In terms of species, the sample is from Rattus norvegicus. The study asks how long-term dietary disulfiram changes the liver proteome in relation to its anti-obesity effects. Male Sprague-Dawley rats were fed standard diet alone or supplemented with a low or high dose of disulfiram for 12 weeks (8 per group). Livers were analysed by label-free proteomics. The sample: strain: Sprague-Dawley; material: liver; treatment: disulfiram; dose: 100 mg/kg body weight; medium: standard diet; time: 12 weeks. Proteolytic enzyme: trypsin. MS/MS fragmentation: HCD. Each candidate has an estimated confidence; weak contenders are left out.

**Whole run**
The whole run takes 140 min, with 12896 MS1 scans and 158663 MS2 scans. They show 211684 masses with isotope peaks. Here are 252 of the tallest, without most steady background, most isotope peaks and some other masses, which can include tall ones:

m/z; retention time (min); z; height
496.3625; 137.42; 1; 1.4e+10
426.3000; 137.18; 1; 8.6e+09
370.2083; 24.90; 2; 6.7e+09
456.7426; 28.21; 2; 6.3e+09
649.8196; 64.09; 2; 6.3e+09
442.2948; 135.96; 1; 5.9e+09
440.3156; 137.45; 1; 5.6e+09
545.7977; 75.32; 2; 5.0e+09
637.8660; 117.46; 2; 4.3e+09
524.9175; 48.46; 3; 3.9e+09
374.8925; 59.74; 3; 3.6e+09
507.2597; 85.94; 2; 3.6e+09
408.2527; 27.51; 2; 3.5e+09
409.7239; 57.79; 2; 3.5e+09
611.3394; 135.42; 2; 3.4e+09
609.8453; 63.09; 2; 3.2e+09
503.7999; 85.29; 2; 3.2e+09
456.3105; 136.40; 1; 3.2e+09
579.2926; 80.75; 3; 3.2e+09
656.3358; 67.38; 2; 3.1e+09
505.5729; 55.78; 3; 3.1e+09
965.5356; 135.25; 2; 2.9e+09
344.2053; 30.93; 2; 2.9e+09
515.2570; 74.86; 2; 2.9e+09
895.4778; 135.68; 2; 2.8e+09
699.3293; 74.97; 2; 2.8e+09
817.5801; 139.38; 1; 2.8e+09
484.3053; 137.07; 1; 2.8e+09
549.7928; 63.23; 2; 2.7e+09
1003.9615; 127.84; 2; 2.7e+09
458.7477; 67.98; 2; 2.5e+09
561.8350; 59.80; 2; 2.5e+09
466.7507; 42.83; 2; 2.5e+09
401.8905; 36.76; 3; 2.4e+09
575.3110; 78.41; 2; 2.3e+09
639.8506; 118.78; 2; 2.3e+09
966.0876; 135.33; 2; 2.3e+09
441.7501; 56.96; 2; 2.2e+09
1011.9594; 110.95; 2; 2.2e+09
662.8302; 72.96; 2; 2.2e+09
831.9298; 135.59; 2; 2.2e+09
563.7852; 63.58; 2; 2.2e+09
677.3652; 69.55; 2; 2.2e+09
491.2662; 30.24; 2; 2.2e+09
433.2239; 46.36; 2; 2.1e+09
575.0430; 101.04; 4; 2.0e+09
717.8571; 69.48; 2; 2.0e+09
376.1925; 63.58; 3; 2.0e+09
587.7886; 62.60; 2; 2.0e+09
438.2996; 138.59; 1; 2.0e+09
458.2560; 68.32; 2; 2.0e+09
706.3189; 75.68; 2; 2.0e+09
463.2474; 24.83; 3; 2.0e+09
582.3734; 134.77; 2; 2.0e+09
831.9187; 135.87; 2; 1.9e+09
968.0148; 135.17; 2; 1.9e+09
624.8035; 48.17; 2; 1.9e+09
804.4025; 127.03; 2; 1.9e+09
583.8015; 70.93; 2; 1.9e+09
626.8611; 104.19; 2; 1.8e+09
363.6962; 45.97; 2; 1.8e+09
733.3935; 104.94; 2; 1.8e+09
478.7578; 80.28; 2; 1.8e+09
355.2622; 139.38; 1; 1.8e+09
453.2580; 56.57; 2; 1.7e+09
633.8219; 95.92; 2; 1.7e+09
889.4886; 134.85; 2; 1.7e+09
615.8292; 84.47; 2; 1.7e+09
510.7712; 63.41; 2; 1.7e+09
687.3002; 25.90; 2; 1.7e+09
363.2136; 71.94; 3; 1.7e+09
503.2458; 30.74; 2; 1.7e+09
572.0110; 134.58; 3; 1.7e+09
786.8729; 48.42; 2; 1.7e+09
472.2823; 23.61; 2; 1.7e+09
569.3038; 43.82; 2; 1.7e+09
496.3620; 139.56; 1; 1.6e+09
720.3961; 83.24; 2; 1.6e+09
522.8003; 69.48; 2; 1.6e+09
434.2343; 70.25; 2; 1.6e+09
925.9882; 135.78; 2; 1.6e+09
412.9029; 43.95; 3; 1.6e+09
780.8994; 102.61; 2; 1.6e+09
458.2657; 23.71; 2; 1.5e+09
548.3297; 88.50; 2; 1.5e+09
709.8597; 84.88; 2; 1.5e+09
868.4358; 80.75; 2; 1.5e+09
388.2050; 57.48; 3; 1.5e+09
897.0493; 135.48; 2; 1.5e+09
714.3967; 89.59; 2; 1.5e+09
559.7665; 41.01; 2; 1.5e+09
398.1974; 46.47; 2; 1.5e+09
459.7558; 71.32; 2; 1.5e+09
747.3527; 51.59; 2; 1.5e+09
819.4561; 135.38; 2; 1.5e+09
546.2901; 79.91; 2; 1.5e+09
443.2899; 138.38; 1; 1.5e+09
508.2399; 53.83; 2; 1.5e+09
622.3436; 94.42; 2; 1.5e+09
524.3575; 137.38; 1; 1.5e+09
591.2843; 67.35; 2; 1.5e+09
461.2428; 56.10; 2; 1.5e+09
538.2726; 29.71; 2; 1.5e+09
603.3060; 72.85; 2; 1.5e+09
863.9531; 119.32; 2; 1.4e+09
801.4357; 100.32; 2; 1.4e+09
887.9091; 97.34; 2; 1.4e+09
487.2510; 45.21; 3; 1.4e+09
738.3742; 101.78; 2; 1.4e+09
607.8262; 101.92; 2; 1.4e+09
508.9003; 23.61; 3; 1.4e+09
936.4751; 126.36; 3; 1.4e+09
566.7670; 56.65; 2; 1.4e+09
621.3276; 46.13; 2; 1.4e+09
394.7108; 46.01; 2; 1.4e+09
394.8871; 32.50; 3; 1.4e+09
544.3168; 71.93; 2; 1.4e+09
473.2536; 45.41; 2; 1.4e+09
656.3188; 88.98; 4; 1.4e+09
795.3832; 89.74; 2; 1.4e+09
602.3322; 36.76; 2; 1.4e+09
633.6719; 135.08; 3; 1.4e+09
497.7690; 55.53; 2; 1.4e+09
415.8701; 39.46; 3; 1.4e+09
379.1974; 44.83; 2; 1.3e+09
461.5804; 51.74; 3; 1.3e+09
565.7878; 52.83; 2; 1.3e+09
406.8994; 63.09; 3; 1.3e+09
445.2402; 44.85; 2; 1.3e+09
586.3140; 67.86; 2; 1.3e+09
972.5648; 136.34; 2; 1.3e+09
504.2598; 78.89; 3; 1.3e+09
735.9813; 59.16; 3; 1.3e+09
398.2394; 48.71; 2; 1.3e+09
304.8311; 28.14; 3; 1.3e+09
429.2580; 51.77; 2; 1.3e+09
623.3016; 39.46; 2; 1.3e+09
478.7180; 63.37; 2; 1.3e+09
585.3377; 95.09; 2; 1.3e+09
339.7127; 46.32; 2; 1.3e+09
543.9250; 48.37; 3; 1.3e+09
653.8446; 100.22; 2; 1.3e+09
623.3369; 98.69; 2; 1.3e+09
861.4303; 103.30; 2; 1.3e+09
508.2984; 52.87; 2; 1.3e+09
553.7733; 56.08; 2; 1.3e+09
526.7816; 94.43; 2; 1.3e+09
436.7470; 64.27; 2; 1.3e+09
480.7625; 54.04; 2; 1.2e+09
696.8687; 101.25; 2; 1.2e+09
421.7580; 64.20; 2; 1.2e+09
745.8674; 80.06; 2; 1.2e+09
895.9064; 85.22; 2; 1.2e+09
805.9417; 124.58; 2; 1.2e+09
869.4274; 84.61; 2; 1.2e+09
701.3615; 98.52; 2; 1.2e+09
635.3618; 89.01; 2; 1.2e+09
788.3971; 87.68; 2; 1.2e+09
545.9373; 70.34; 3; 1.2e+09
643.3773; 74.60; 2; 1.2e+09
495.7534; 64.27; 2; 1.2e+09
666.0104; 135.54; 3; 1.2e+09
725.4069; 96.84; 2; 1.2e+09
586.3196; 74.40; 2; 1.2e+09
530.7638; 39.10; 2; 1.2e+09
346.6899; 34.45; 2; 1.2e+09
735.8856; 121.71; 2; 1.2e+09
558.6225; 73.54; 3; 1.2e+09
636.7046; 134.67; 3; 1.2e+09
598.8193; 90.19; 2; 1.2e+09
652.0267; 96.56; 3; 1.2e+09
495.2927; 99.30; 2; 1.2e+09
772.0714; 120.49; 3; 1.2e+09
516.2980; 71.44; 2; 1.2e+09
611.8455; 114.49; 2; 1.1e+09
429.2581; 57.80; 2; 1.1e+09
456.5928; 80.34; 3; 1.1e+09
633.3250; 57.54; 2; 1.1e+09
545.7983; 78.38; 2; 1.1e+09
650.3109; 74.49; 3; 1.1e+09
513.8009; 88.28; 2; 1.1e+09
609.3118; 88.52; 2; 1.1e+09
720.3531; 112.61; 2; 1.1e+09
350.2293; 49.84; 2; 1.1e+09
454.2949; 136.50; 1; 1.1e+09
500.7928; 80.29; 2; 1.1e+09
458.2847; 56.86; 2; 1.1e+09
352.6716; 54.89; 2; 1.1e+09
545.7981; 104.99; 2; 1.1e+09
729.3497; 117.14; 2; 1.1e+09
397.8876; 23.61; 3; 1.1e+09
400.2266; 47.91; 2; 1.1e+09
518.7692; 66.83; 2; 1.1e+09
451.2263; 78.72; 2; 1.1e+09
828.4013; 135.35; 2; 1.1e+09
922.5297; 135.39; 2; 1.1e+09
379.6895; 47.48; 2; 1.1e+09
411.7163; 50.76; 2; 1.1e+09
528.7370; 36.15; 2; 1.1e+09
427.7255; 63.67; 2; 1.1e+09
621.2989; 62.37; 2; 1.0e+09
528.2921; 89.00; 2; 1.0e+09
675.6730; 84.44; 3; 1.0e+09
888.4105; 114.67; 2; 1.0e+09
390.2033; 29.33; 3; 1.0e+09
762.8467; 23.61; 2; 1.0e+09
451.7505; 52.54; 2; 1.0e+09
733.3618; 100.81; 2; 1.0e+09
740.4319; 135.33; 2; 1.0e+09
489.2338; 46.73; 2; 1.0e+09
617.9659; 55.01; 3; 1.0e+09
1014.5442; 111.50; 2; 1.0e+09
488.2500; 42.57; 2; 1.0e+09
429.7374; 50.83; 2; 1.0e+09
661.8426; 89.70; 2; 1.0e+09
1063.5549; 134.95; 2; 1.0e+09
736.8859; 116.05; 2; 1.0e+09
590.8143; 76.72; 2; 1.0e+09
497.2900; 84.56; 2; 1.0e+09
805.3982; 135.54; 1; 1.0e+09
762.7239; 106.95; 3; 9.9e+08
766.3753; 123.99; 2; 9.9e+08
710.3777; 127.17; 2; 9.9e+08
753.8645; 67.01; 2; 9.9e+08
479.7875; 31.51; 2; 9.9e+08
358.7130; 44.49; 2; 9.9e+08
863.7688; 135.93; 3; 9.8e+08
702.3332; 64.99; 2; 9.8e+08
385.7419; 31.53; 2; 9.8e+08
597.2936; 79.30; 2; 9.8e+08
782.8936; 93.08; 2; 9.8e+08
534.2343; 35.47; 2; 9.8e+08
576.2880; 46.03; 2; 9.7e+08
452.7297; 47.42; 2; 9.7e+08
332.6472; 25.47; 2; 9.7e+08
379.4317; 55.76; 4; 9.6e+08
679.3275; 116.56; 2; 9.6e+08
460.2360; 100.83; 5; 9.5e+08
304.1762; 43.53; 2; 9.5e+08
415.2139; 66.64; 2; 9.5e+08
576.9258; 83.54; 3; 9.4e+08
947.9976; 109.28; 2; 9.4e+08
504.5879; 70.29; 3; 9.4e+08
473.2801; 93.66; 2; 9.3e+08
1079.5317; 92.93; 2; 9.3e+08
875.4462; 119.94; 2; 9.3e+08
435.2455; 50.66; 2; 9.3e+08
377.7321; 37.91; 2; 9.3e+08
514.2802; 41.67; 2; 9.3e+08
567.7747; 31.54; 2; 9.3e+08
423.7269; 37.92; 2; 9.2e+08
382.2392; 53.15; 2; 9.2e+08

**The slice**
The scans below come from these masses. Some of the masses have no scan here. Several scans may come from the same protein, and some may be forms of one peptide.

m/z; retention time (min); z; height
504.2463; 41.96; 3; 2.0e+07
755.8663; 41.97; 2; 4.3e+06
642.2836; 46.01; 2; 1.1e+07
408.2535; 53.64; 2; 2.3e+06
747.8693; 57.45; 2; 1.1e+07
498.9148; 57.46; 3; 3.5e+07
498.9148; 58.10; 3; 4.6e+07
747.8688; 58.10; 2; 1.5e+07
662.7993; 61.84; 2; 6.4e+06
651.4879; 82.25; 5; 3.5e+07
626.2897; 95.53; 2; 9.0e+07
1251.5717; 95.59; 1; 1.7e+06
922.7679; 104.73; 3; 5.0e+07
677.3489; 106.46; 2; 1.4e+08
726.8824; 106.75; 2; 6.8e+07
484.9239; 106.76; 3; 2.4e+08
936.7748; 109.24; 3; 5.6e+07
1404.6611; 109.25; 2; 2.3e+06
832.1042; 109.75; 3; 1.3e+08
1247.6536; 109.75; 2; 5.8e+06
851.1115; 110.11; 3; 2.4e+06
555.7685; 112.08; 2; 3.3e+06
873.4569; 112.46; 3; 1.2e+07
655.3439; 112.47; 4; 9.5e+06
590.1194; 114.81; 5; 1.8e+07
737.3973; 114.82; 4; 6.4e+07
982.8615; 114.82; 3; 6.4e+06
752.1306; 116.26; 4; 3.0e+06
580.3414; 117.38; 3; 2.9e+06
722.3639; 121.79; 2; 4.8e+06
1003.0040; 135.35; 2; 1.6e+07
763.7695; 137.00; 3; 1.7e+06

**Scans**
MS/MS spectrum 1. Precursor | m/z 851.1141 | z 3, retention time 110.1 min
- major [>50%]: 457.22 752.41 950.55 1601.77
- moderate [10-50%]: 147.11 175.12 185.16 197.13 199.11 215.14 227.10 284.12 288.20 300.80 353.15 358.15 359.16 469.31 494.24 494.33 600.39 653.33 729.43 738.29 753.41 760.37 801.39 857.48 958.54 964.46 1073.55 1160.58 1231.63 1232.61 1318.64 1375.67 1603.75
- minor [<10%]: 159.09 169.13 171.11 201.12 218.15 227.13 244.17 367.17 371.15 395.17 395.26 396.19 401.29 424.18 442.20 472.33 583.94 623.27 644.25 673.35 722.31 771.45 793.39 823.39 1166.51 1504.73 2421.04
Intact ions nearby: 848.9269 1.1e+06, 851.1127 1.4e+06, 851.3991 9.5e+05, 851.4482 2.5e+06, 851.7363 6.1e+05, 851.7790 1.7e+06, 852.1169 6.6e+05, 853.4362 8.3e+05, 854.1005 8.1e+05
Annotation: 175.12 y1, 288.20 y2, 401.29 y3, 472.33 y4, 600.39 y5, 729.43 y6, 857.48 y7, 958.54 y8, 1073.55 y9, 1160.58 y10, 1231.63 y11, 1318.64 y12, 1375.67 y13, 1504.73 y14, 1601.77 y15, 801.39 y15++, 358.15 b2, 457.22 b3, 653.33 b5, 752.41 b6, 950.55 b8, 169.13 int(VP-CO), 197.13 int(VP), 199.11 int(PE-CO), 227.10 int(PE), 284.12 int(PEG), 359.16 int(TQE), 395.26 int(VPVV), 442.20 int(PEGSA)
Peptide call: [+57.0215]-YHVPVVVVPEGSASDTQEQAILR
Certainty: 0.65
Not ruled out: YH[+57.0215]VPVVVVPEGSASDTQEQAILR, 0.10
Source protein: Dolichyl-diphosphooligosaccharide--protein glycosyltransferase subunit 2 (Rpn2, P25235), if the peptide is right

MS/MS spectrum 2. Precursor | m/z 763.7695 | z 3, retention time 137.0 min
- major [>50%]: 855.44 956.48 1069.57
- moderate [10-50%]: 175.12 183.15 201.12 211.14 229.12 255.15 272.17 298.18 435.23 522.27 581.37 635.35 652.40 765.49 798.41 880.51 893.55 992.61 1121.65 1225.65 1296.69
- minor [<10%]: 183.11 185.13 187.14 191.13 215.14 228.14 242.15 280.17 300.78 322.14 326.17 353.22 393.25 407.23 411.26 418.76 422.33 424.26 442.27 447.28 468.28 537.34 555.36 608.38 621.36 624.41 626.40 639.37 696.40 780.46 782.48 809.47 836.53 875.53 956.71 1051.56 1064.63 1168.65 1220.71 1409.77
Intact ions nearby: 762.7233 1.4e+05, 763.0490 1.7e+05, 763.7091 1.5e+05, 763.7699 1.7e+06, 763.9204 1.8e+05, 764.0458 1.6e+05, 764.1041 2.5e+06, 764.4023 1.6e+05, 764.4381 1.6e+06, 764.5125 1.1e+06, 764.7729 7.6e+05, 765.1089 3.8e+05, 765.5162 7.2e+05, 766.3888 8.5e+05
Annotation: 175.12 y1, 272.17 y2, 435.23 y3, 522.27 y4, 635.35 y5, 798.41 y6, 855.44 y7, 956.48 y8, 1069.57 y9, 1225.65 y11, 1296.69 y12, 1409.77 y13, 229.12 b2, 326.17 b3, 639.37 b6, 696.40 b7, 809.47 b8, 880.51 b9, 1064.63 b11, 1121.65 b12, 1220.71 b13, 255.15 y2-NH3, 1051.56 y9-H2O, 621.36 b6-H2O, 201.12 a2, 298.18 a3, 183.15 int(PI-CO), 185.13 int(LA), 187.14 int(LT-CO), 211.14 int(PI), 215.14 int(LT), 228.14 int(AGV), 242.15 int(GLA), 322.14 int(TGY), 411.26 int(PISL), 468.28 int(PISLG), 581.37 int(PISLGL)
Peptide call: VEPISLGLALAGVLTGYISYPR
Certainty: 0.99
Source protein: Torsin-1A (Tor1a, Q68G38)

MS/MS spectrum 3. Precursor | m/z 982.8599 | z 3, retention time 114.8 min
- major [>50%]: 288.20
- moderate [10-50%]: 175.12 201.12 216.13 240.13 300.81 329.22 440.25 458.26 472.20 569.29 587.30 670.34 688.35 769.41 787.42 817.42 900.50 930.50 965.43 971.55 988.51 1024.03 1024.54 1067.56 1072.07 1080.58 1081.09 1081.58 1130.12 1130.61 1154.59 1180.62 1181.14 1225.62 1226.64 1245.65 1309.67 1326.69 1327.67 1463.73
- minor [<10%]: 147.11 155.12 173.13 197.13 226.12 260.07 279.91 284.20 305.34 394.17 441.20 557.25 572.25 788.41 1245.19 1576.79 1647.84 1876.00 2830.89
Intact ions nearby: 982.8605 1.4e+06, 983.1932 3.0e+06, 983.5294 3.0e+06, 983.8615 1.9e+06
Annotation: 175.12 y1, 288.20 y2, 817.42 y7, 930.50 y8, 1067.56 y9, 1154.59 y10, 1225.62 y11, 1326.69 y12, 1463.73 y13, 1576.79 y14, 1647.84 y15, 988.51 y18++, 1024.03 y19++, 1080.58 y20++, 1130.12 y21++, 1180.62 y22++, 1309.67 y24++, 201.12 b2, 329.22 b3, 458.26 b4, 587.30 b5, 688.35 b6, 787.42 b7, 900.50 b8, 971.55 b9, 1072.07 y20-NH3++, 440.25 b4-H2O, 569.29 b5-H2O, 670.34 b6-H2O, 769.41 b7-H2O, 173.13 a2, 216.13 int(SK), 284.20 int(VLA), 1024.54 y19++ iso1, 1130.61 y21++ iso1
Peptide call: LSKEETVLATVQALHTASHLSQQADLR
Certainty: 0.99
Source protein: Dolichyl-diphosphooligosaccharide--protein glycosyltransferase subunit 2 (Rpn2, P25235)

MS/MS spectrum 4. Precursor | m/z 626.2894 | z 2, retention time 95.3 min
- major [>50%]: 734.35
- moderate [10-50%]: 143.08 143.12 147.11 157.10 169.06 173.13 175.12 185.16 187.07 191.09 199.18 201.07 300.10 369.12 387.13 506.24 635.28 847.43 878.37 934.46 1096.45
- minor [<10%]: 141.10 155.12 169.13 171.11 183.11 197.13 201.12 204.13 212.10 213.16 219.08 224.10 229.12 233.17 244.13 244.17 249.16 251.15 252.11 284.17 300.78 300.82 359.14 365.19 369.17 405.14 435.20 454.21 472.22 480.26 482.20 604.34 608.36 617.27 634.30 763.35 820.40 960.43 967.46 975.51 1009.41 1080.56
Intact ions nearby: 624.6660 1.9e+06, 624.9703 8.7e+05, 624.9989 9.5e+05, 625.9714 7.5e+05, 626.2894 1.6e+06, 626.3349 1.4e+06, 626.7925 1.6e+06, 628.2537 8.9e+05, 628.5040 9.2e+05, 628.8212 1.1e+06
Annotation: 175.12 y1, 435.20 y3, 506.24 y4, 635.28 y5, 734.35 y6, 847.43 y7, 934.46 y8, 187.07 b2, 405.14 b4, 169.06 b2-H2O, 300.10 b3-H2O, 387.13 b4-H2O, 173.13 int(SI-CO), 183.11 int(SI-H2O), 185.16 int(IV-CO), 191.09 int(MS-CO), 201.07 int(MS-H2O), 201.12 int(SI), 213.16 int(IV), 219.08 int(MS), 229.12 int(VE)
Peptide call: EGMSIVEAMER
Certainty: 0.99
Source protein: Peptidyl-prolyl cis-trans isomerase A (Ppia, P10111)

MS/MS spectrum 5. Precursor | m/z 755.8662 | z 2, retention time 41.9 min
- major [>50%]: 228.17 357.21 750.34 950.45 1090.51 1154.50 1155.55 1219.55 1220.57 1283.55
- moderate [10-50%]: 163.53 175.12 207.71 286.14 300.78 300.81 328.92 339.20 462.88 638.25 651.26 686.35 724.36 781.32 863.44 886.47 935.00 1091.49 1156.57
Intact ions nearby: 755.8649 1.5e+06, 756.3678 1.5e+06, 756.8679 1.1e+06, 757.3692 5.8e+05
Annotation: 175.12 y1, 651.26 y5, 750.34 y6, 863.44 y7, 950.45 y8, 1154.50 y10, 1283.55 y11, 228.17 b2, 357.21 b3, 886.47 y8-CH4SO, 1219.55 y11-CH4SO, 339.20 b3-H2O
Peptide call: VKEGM[+15.9949]SIVEAM[+15.9949]ER
Certainty: 0.99
Source protein: Peptidyl-prolyl cis-trans isomerase A (Ppia, P10111)

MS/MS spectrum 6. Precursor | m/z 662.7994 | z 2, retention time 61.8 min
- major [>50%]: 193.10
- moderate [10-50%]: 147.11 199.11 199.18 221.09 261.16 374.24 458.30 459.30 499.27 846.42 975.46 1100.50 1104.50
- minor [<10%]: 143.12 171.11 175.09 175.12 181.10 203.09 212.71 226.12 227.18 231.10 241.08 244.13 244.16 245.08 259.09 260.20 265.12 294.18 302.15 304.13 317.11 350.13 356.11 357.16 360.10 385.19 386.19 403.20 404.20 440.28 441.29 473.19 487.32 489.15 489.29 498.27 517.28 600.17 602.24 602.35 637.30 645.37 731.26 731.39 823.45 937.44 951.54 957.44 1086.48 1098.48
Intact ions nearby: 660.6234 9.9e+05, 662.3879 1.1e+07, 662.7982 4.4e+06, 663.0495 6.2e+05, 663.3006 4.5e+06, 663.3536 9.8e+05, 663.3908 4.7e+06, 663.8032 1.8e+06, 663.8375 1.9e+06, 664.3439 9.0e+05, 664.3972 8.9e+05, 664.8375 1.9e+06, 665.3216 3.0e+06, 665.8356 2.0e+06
Annotation: 147.11 y1, 261.16 y2, 374.24 y3, 487.32 y4, 602.35 y5, 731.39 y6, 846.42 y7, 975.46 y8, 1104.50 y9, 221.09 b2, 350.13 b3, 244.13 y2-NH3, 957.44 y8-H2O, 1086.48 y9-H2O, 193.10 a2, 199.18 int(II-CO), 227.18 int(II), 231.10 int(EE-CO), 241.08 int(EE-H2O), 245.08 int(ED), 259.09 int(EE), 360.10 int(DED), 473.19 int(DEDI), 489.15 int(EDED)
Peptide call: GYEEDEDIINK
Certainty: 0.99
Source protein: Torsin-1A (Tor1a, Q68G38)

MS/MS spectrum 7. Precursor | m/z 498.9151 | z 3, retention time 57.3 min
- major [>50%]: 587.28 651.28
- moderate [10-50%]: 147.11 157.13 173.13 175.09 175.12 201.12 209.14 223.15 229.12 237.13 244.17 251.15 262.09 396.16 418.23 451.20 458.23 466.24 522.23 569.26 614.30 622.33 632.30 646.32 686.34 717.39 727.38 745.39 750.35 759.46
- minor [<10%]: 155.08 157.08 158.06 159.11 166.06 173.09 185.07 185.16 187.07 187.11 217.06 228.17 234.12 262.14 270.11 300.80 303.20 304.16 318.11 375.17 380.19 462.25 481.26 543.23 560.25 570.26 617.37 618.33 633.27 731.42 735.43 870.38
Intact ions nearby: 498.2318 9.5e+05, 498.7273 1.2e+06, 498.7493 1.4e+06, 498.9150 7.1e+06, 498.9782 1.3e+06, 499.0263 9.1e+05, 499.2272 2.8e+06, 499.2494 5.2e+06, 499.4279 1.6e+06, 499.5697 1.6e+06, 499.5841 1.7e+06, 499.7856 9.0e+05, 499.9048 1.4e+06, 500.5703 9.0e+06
Compared with scan 5, the neutral mass is about 15.99 Da lighter. Shared peaks include that scan's b2, y1, y5 and y6.
Annotation: 175.12 y1, 304.16 y2, 451.20 y3, 522.23 y4, 651.28 y5, 750.35 y6, 228.17 b2, 632.30 b6, 745.39 b7, 458.23 y4-CH4SO, 633.27 y5-H2O, 686.34 y6-CH4SO, 614.30 b6-H2O, 727.38 b7-H2O, 587.28 b11-H2O++, 717.39 a7, 318.11 int(EGM)
Peptide call: VKEGMSIVEAM[+15.9949]ER
Certainty: 0.99
Source protein: Peptidyl-prolyl cis-trans isomerase A (Ppia, P10111)

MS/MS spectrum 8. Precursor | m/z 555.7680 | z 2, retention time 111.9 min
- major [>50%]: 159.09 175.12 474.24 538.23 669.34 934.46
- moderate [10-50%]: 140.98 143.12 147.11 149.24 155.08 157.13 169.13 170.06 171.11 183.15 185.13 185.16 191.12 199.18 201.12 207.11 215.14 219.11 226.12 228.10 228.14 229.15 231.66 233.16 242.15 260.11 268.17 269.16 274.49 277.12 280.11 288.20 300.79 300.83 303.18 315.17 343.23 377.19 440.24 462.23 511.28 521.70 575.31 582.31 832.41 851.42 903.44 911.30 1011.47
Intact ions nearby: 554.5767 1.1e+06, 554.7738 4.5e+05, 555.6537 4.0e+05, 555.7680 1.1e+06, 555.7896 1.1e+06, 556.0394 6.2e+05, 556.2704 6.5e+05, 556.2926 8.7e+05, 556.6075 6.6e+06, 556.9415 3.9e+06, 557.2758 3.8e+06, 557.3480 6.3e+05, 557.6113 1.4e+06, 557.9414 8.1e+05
Annotation: 147.11 y1, 315.17 y3, 462.23 y4, 575.31 y5, 851.42 y7, 1011.47 y8, 260.11 b2, 226.12 y2-H2O
Peptide call: VC[+57.0215]FELFAD[-18.0106]K
Certainty: 0.40
Source protein: Peptidyl-prolyl cis-trans isomerase A (Ppia, P10111), if the peptide is right

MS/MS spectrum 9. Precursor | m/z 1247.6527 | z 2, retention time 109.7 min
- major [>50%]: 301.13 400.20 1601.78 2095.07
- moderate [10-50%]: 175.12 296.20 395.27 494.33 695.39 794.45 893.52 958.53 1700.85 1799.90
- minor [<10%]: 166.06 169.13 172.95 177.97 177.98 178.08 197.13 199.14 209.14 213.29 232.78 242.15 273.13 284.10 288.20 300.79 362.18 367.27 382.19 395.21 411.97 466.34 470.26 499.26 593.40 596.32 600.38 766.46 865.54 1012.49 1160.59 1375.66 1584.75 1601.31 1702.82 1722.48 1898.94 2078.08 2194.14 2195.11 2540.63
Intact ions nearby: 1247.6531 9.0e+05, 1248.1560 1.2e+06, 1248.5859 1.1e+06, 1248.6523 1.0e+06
Annotation: 175.12 y1, 288.20 y2, 600.38 y5, 958.53 y8, 1160.59 y10, 1601.78 y15, 1700.85 y16, 1799.90 y17, 2095.07 y20, 2194.14 y21, 301.13 b2, 400.20 b3, 596.32 b5, 695.39 b6, 794.45 b7, 893.52 b8, 1584.75 y15-NH3, 2078.08 y20-NH3, 382.19 b3-H2O, 273.13 a2, 766.46 a7, 169.13 int(VP-CO), 197.13 int(VP), 199.14 int(VV), 296.20 int(VPV), 395.27 int(VPVV), 494.33 int(PVVVV)
Peptide call: YHVPVVVVPEGSASDTQEQAILR
Certainty: 0.99
Source protein: Dolichyl-diphosphooligosaccharide--protein glycosyltransferase subunit 2 (Rpn2, P25235)

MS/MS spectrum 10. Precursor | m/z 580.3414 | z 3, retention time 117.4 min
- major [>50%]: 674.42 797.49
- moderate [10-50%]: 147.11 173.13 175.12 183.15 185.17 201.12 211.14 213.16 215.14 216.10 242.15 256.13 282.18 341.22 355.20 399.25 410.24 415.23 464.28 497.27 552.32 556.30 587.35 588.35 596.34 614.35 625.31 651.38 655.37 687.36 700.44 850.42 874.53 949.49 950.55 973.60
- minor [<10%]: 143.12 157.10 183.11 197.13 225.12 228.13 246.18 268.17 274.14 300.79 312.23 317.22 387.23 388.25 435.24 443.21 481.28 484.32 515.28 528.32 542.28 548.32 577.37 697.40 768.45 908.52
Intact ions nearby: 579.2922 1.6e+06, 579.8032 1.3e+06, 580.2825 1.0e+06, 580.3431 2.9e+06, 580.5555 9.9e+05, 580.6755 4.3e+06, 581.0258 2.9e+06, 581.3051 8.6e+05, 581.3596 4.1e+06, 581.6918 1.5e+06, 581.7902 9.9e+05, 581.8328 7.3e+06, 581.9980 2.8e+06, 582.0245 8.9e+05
Annotation: 147.11 y1, 246.18 y2, 317.22 y3, 388.25 y4, 587.35 y6, 700.44 y7, 797.49 y8, 399.25 y8++, 242.15 b2, 341.22 b3, 515.28 b5, 614.35 b6, 908.52 y9-NH3, 225.12 b2-NH3, 410.24 b4-H2O, 497.27 b5-H2O, 596.34 b6-H2O, 256.13 int(VSS-H2O), 274.14 int(VSS), 481.28 int(PLAQA), 552.32 int(PLAQAA)
Peptide call: LQVSSVLSQPLAQAAVK
Certainty: 0.99
Source protein: Dolichyl-diphosphooligosaccharide--protein glycosyltransferase subunit 2 (Rpn2, P25235)
Looks chimeric with: LPAHHVIVTVPLGFLK, 3+, precursor 581.02. Ions: 211.14 b2, 282.18 b3, 464.28 y4, 556.30 b5, 577.37 y5, 655.37 b6, 674.42 y6, 768.45 b7, 874.53 y8, 973.60 y9

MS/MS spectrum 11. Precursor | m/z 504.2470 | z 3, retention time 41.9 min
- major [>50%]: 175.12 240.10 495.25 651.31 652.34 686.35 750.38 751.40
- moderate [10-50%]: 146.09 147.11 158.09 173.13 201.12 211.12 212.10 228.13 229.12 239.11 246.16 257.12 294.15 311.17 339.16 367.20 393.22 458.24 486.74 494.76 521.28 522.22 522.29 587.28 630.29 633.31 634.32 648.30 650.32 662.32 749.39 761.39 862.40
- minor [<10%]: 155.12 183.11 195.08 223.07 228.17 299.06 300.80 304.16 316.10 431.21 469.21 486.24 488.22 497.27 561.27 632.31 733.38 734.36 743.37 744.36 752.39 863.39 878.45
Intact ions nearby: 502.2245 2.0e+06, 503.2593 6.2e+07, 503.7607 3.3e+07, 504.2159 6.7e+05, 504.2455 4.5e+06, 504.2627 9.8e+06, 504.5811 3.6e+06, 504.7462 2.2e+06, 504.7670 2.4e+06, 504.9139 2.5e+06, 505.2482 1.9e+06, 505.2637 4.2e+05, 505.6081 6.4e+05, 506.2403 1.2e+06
Compared with scan 7, this peptide measures about 16.00 Da heavier. The peaks in common include that scan's b2, y1 and y2. Shifted by that mass: that scan's b6 to 648.30, b7 to 761.39.
Annotation: 175.12 y1, 304.16 y2, 228.17 b2, 561.27 b5, 648.30 b6, 761.39 b7, 495.25 b9++, 158.09 y1-NH3, 458.24 y4-CH4SO, 587.28 y5-CH4SO, 686.35 y6-CH4SO, 497.27 b5-CH4SO, 630.29 b6-H2O, 743.37 b7-H2O, 744.36 b7-NH3, 486.24 b9-H2O++, 486.74 b9-NH3++
Peptide call: VKEGM[+15.9949]SIVEAM[+15.9949]ER
Certainty: 0.99
Source protein: Peptidyl-prolyl cis-trans isomerase A (Ppia, P10111)
Looks chimeric with: QQVEQFAR, 2+, precursor 503.26. Ions: 246.16 y2, 257.12 b2, 393.22 y3, 521.28 y4, 650.32 y5, 749.39 y6

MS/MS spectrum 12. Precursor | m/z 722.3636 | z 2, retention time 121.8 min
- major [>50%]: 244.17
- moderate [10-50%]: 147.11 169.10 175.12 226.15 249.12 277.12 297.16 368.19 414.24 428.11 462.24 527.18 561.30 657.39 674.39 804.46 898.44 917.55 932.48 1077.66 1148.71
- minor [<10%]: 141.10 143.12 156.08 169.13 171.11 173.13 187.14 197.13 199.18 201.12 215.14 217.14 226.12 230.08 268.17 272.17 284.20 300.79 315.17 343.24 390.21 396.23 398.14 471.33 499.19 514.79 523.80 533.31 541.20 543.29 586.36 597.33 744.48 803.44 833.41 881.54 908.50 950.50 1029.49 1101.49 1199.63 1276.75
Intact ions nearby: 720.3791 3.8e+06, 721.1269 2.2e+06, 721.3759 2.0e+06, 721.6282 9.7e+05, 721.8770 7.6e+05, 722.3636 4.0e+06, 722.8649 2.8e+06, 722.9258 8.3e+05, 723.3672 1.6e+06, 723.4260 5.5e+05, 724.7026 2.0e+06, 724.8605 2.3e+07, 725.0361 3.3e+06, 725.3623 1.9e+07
Annotation: 147.11 y1, 244.17 y2, 343.24 y3, 471.33 y4, 586.36 y5, 657.39 y6, 804.46 y7, 917.55 y8, 523.80 y9++, 597.33 y10++, 398.14 b3, 527.18 b4, 1101.49 b9, 226.15 y2-H2O, 514.79 y9-H2O++, 499.19 a4, 315.17 int(ADK), 390.21 int(FEL), 414.24 int(ADKV), 428.11 int(C[+47.9847]FE), 462.24 int(FADK), 541.20 int(C[+47.9847]FEL)
Peptide call: VC[+47.9847]FELFADKVPK
Certainty: 0.90
Source protein: Peptidyl-prolyl cis-trans isomerase A (Ppia, P10111)

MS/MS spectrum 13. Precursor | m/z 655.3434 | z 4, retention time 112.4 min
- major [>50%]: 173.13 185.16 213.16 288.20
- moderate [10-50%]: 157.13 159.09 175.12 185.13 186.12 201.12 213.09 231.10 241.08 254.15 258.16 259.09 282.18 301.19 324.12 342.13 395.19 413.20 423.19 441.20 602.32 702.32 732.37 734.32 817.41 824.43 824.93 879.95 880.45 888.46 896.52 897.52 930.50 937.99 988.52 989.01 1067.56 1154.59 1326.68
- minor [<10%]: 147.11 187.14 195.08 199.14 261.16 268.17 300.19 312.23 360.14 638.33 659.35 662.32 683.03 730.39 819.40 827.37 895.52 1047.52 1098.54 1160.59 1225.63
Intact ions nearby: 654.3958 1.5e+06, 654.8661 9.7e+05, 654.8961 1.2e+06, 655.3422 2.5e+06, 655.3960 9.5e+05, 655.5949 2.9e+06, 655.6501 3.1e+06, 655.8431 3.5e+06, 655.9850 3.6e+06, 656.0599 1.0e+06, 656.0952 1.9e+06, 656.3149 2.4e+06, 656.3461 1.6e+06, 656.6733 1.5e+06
Relative to scan 3, the neutral mass is about 328.21 Da lighter. Recurring here: that scan's y2, y7, y8, y9, y10, y11, y12 and y18++. Shifted by that mass: that scan's b5 to 259.09 (b2 here), b6 to 360.14 (b3 here).
Annotation: 175.12 y1, 288.20 y2, 602.32 y5, 730.39 y6, 817.41 y7, 930.50 y8, 1067.56 y9, 1154.59 y10, 1225.63 y11, 1326.68 y12, 732.37 y13++, 824.43 y15++, 888.46 y16++, 937.99 y17++, 988.52 y18++, 659.35 y18+++, 683.03 y19+++, 259.09 b2, 360.14 b3, 879.95 y16-NH3++, 241.08 b2-H2O, 342.13 b3-H2O, 441.20 b4-H2O, 638.33 b12-NH3++, 231.10 a2, 157.13 int(LA-CO), 173.13 int(TV-CO), 185.13 int(LA), 185.16 int(VL-CO), 201.12 int(TV), 213.16 int(VL), 824.93 y15++ iso1, 880.45 y16-NH3++ iso1
Peptide call: EETVLATVQALHTASHLSQQADLR
Certainty: 0.99
Source protein: Dolichyl-diphosphooligosaccharide--protein glycosyltransferase subunit 2 (Rpn2, P25235)

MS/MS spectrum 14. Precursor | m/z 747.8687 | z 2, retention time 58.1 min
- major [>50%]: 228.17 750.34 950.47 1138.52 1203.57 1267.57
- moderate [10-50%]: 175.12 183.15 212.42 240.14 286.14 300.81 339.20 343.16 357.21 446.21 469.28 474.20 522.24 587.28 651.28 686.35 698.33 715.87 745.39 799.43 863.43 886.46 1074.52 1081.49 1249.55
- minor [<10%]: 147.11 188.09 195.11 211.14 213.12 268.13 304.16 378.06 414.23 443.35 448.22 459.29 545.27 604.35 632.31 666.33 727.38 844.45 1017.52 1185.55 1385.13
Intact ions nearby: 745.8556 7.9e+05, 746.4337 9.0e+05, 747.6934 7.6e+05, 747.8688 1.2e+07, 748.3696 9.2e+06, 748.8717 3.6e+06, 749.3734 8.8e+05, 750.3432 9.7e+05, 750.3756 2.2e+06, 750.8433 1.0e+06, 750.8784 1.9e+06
Same neutral mass as scan 7, in a different charge state. Shared peaks include that scan's b2, b6, b7, y1, y2, y4, y5 and y6.
Annotation: 175.12 y1, 304.16 y2, 522.24 y4, 651.28 y5, 750.34 y6, 863.43 y7, 950.47 y8, 1081.49 y9, 1138.52 y10, 1267.57 y11, 698.33 y12++, 228.17 b2, 357.21 b3, 414.23 b4, 545.27 b5, 632.31 b6, 745.39 b7, 844.45 b8, 799.43 y7-CH4SO, 886.46 y8-CH4SO, 1074.52 y10-CH4SO, 1203.57 y11-CH4SO, 1249.55 y11-H2O, 666.33 y12-CH4SO++, 211.14 b2-NH3, 339.20 b3-H2O, 727.38 b7-H2O, 587.28 b11-H2O++, 715.87 parent-CH4SO++, 446.21 int(KEGM)
Peptide call: VKEGMSIVEAM[+15.9949]ER
Certainty: 0.99
Source protein: Peptidyl-prolyl cis-trans isomerase A (Ppia, P10111)

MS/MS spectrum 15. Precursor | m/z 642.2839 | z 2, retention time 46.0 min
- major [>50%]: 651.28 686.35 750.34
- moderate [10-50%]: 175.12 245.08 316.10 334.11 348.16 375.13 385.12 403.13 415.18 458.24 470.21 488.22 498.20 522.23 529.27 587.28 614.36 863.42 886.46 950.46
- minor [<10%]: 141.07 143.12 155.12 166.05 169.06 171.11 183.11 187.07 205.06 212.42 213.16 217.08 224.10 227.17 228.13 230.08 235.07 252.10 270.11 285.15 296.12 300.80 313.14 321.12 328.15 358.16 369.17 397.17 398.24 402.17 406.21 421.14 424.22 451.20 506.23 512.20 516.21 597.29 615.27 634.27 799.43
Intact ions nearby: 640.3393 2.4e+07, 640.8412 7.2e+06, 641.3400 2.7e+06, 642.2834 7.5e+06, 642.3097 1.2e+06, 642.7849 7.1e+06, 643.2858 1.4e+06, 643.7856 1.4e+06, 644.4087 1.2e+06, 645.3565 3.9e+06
Relative to scan 14, the neutral mass is about 211.17 Da lighter. Recurring here: that scan's y1, y4, y5, y6, y7 and y8. Shifted by that mass: that scan's b5 to 334.11 (b3 here), b6 to 421.14 (b4 here).
Annotation: 175.12 y1, 451.20 y3, 522.23 y4, 651.28 y5, 750.34 y6, 863.42 y7, 950.46 y8, 187.07 b2, 334.11 b3, 421.14 b4, 458.24 y4-CH4SO, 587.28 y5-CH4SO, 686.35 y6-CH4SO, 799.43 y7-CH4SO, 886.46 y8-CH4SO, 169.06 b2-H2O, 270.11 b3-CH4SO, 316.10 b3-H2O, 403.13 b4-H2O, 516.21 b5-H2O, 615.27 b6-H2O, 205.06 int(GM[+15.9949]), 213.16 int(IV), 235.07 int(M[+15.9949]S)
Peptide call: EGM[+15.9949]SIVEAM[+15.9949]ER
Certainty: 0.99
Source protein: Peptidyl-prolyl cis-trans isomerase A (Ppia, P10111)

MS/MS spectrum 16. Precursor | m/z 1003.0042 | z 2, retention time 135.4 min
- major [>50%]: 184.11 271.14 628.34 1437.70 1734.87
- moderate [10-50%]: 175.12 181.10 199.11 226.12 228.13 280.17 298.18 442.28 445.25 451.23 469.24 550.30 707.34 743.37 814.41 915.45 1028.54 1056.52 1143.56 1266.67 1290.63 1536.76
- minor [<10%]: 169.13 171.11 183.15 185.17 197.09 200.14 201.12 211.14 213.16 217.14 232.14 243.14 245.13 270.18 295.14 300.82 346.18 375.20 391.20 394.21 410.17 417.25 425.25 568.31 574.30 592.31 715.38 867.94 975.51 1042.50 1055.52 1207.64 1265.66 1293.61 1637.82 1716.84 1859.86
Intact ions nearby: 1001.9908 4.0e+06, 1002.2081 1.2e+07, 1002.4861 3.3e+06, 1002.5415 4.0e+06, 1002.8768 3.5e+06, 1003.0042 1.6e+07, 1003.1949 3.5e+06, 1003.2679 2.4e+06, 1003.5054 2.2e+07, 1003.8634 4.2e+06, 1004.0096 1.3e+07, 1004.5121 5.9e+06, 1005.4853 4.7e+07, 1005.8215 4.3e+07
Annotation: 175.12 y1, 232.14 y2, 442.28 y4, 628.34 y6, 743.37 y7, 814.41 y8, 915.45 y9, 1028.54 y10, 1143.56 y11, 1290.63 y12, 1437.70 y13, 1536.76 y14, 1637.82 y15, 1734.87 y16, 867.94 y16++, 271.14 b2, 469.24 b4, 568.31 b5, 715.38 b6, 425.25 y4-NH3, 451.23 b4-H2O, 550.30 b5-H2O, 243.14 a2, 171.11 int(LG), 181.10 int(PT-H2O), 183.15 int(PL-CO), 199.11 int(PT), 201.12 int(TV), 211.14 int(PL), 280.17 int(PTV-H2O), 298.18 int(PTV), 394.21 int(VFF), 410.17 int(FFD), 445.25 int(PTVF), 592.31 int(PTVFF), 707.34 int(PTVFFD)
Peptide call: [+57.0215]-VNPTVFFDITADGEPLGR
Certainty: 0.65
Source protein: Peptidyl-prolyl cis-trans isomerase A (Ppia, P10111), if the peptide is right

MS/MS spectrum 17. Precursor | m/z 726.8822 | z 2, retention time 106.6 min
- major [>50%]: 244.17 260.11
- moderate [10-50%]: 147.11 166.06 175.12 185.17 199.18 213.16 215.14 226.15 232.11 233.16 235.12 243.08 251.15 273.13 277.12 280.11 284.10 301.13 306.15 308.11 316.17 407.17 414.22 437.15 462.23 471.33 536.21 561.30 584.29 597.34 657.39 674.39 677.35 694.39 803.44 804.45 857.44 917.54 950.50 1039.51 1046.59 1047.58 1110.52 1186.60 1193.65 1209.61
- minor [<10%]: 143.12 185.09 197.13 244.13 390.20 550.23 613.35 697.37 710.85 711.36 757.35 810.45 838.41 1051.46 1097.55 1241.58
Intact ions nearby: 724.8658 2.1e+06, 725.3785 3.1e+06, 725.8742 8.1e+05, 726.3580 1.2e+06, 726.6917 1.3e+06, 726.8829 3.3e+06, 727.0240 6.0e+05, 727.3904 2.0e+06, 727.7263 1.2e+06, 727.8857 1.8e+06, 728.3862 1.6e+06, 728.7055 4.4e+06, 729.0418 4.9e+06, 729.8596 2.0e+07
Compared with scan 12, this peptide measures about 9.04 Da heavier. The peaks in common include scan 12's y1, y2, y4, y6, y7, y8 and y10++. Moved by the same mass: that scan's b3 to 407.17, b4 to 536.21, b9 to 1110.52.
Annotation: 147.11 y1, 244.17 y2, 471.33 y4, 657.39 y6, 804.45 y7, 917.54 y8, 1046.59 y9, 1193.65 y10, 597.34 y10++, 677.35 y11++, 260.11 b2, 407.17 b3, 536.21 b4, 1110.52 b9, 1209.61 b10, 226.15 y2-H2O, 232.11 a2, 197.13 int(VP), 277.12 int(FE), 280.11 int(C[+57.0215]F-CO), 308.11 int(C[+57.0215]F), 390.20 int(FEL), 437.15 int(C[+57.0215]FE), 462.23 int(FADK), 550.23 int(C[+57.0215]FEL)
Peptide call: VC[+57.0215]FELFADKVPK
Certainty: 0.99
Source protein: Peptidyl-prolyl cis-trans isomerase A (Ppia, P10111)

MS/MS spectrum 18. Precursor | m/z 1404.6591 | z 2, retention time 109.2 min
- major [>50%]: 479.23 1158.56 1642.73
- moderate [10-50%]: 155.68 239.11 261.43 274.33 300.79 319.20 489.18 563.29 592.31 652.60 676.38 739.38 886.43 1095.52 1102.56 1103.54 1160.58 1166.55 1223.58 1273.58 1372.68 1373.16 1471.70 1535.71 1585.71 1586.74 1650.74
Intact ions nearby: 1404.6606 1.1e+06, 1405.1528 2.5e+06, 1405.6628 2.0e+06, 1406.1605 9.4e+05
Annotation: 319.20 y3, 479.23 y4, 592.31 y5, 739.38 y6, 1158.56 y10, 1273.58 y11, 1585.71 y14, 1642.73 y15, 239.11 b2, 563.29 b6, 676.38 b7, 1095.52 b11, 1166.55 b12, 1223.58 b13, 1535.71 b16, 1650.74 b17, 1102.56 b12-CH4SO
Peptide call: HTGPGILSM[+15.9949]ANAGPNTN[+0.9840]GSQFFIC[+57.0215]TAK
Certainty: 0.90
Source protein: Peptidyl-prolyl cis-trans isomerase A (Ppia, P10111)

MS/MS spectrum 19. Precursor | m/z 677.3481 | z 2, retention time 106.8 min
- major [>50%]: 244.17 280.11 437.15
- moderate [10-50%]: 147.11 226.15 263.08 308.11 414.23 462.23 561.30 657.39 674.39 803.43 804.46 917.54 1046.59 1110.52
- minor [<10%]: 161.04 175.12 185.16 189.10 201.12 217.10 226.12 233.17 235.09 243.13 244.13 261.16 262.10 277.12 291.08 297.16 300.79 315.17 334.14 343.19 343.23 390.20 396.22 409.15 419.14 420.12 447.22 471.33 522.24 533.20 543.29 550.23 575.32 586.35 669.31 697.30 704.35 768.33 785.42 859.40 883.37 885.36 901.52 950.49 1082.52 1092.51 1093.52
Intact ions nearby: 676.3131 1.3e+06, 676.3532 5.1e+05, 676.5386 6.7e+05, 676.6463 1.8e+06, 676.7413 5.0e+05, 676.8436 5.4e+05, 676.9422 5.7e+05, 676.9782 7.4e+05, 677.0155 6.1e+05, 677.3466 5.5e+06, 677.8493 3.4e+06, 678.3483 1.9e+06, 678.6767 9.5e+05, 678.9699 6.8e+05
Compared with scan 17, this peptide measures about 99.07 Da lighter. Recurring here: scan 17's y1, y2, y4, y6, y7, y8 and y9. Shifted by that mass: that scan's b3 to 308.11 (b2 here), b4 to 437.15 (b3 here), b10 to 1110.52 (b9 here).
Annotation: 147.11 y1, 244.17 y2, 343.23 y3, 471.33 y4, 586.35 y5, 657.39 y6, 804.46 y7, 917.54 y8, 1046.59 y9, 308.11 b2, 437.15 b3, 550.23 b4, 697.30 b5, 768.33 b6, 883.37 b7, 1110.52 b9, 226.15 y2-H2O, 419.14 b3-H2O, 1092.51 b9-H2O, 280.11 a2, 409.15 a3, 522.24 a4, 669.31 a5, 233.17 int(LF-CO), 243.13 int(EL), 244.13 int(DK), 261.16 int(LF), 277.12 int(FE), 315.17 int(ADK), 334.14 int(FAD), 390.20 int(FEL), 414.23 int(ADKV), 447.22 int(LFAD), 462.23 int(FADK)
Peptide call: C[+57.0215]FELFADKVPK
Certainty: 0.99
Source protein: Peptidyl-prolyl cis-trans isomerase A (Ppia, P10111)

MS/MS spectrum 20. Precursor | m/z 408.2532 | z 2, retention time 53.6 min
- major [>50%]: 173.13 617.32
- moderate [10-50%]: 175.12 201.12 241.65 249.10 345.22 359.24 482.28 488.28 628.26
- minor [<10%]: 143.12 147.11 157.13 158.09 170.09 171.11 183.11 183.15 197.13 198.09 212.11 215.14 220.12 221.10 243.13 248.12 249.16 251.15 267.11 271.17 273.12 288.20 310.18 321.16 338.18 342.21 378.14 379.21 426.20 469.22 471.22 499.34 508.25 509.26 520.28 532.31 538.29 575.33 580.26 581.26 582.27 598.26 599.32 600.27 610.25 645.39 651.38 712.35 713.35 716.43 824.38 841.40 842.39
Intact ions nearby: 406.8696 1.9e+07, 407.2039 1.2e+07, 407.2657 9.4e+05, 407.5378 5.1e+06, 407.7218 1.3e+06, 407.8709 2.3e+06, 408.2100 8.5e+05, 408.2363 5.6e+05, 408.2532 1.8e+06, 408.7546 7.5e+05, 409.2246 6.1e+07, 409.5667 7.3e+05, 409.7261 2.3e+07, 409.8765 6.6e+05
Annotation: 147.11 y1, 532.31 y5, 645.39 y6, 716.43 y7, 171.11 b2, 651.38 b7-H2O, 143.12 a2
Peptide call: VAISNAIK
Certainty: 0.70
Not ruled out: VALVTGQK, 0.15
Source protein: SP100 nuclear antigen (Sp100, A0A8I6GKN6), if the peptide is right
Looks chimeric with: LQHEIEMYR, 3+, precursor 406.87. Ions: 175.12 y1, 338.18 y2, 379.21 b3, 469.22 y3, 508.25 b4, 598.26 y4

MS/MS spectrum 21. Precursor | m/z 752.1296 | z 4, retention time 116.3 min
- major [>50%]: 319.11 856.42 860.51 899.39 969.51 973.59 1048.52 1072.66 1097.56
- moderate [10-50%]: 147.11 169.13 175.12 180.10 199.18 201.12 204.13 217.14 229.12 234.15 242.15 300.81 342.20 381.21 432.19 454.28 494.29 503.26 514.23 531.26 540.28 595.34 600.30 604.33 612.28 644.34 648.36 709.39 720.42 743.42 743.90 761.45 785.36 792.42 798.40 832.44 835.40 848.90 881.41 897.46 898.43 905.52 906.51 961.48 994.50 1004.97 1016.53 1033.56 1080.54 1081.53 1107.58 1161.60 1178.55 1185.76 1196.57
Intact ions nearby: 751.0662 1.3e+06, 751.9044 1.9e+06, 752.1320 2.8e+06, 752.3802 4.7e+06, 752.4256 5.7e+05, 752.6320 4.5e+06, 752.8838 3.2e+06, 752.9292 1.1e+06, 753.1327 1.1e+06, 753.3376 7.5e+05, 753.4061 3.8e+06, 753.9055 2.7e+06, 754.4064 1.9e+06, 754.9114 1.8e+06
Annotation: 147.11 y1, 234.15 y2, 381.21 y3, 494.29 y4, 595.34 y5, 709.39 y6, 856.42 y7, 969.51 y8, 1097.56 y9, 612.28 b5, 899.39 b8, 1196.57 b11, 848.90 b15++, 898.43 b16++, 905.52 y8-CH4SO, 1080.54 y9-NH3, 540.28 y9-H2O++, 835.40 b8-CH4SO, 1178.55 b11-H2O
Peptide call: LM[+15.9949]DHVGTEPSIKEDQVIQLM[+15.9949]NTIFSK
Certainty: 0.99
Source protein: Dolichyl-diphosphooligosaccharide--protein glycosyltransferase subunit 2 (Rpn2, P25235)

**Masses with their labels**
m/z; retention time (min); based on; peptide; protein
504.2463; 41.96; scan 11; VKEGM[+15.9949]SIVEAM[+15.9949]ER; Ppia
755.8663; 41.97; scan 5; VKEGM[+15.9949]SIVEAM[+15.9949]ER; Ppia
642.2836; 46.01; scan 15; EGM[+15.9949]SIVEAM[+15.9949]ER; Ppia
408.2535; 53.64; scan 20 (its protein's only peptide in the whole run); VAISNAIK (uncertain); Sp100, if the peptide is right (rests on one peptide)
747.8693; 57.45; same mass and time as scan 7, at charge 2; VKEGMSIVEAM[+15.9949]ER; Ppia
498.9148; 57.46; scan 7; VKEGMSIVEAM[+15.9949]ER; Ppia
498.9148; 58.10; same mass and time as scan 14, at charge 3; VKEGMSIVEAM[+15.9949]ER; Ppia
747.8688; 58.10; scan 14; VKEGMSIVEAM[+15.9949]ER; Ppia
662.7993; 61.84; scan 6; GYEEDEDIINK; Tor1a
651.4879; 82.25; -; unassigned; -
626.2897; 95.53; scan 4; EGMSIVEAMER; Ppia
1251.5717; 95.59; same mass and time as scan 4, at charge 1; EGMSIVEAMER; Ppia
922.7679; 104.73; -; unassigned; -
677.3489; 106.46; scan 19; C[+57.0215]FELFADKVPK; Ppia
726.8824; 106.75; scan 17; VC[+57.0215]FELFADKVPK; Ppia
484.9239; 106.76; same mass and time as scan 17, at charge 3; VC[+57.0215]FELFADKVPK; Ppia
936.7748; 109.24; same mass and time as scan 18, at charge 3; HTGPGILSM[+15.9949]ANAGPNTN[+0.9840]GSQFFIC[+57.0215]TAK; Ppia
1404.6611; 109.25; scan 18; HTGPGILSM[+15.9949]ANAGPNTN[+0.9840]GSQFFIC[+57.0215]TAK; Ppia
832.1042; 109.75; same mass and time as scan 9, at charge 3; YHVPVVVVPEGSASDTQEQAILR; Rpn2
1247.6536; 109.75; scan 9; YHVPVVVVPEGSASDTQEQAILR; Rpn2
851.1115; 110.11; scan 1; [+57.0215]-YHVPVVVVPEGSASDTQEQAILR (uncertain); Rpn2, if the peptide is right
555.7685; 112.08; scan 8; VC[+57.0215]FELFAD[-18.0106]K (only a guess); Ppia, if the peptide is right
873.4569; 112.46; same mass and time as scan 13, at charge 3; EETVLATVQALHTASHLSQQADLR; Rpn2
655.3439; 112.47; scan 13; EETVLATVQALHTASHLSQQADLR; Rpn2
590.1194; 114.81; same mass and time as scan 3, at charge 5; LSKEETVLATVQALHTASHLSQQADLR; Rpn2
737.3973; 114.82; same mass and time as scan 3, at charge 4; LSKEETVLATVQALHTASHLSQQADLR; Rpn2
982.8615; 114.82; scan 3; LSKEETVLATVQALHTASHLSQQADLR; Rpn2
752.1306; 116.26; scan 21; LM[+15.9949]DHVGTEPSIKEDQVIQLM[+15.9949]NTIFSK; Rpn2
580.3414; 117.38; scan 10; LQVSSVLSQPLAQAAVK; Rpn2
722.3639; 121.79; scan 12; VC[+47.9847]FELFADKVPK; Ppia
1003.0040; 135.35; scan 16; [+57.0215]-VNPTVFFDITADGEPLGR (uncertain); Ppia, if the peptide is right
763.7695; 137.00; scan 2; VEPISLGLALAGVLTGYISYPR; Tor1a

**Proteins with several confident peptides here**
- Scans 2 and 6: 2 peptides of Torsin-1A (Tor1a, Q68G38). These scans cover residues 21-42 and 290-300 of its 333 residues.
- Scans 3, 9, 10, 13 and 21: 5 peptides of Dolichyl-diphosphooligosaccharide--protein glycosyltransferase subunit 2 (Rpn2, P25235). These scans cover residues 152-178, 218-243 and 267-306 of its 631 residues. Scan 1 may belong here too.
- Scans 4, 5, 7, 11, 12, 14, 15, 17, 18 and 19: 5 peptides of Peptidyl-prolyl cis-trans isomerase A (Ppia, P10111). These scans cover residues 20-31, 92-118 and 132-144 of its 164 residues. Scans 8 and 16 may belong here too.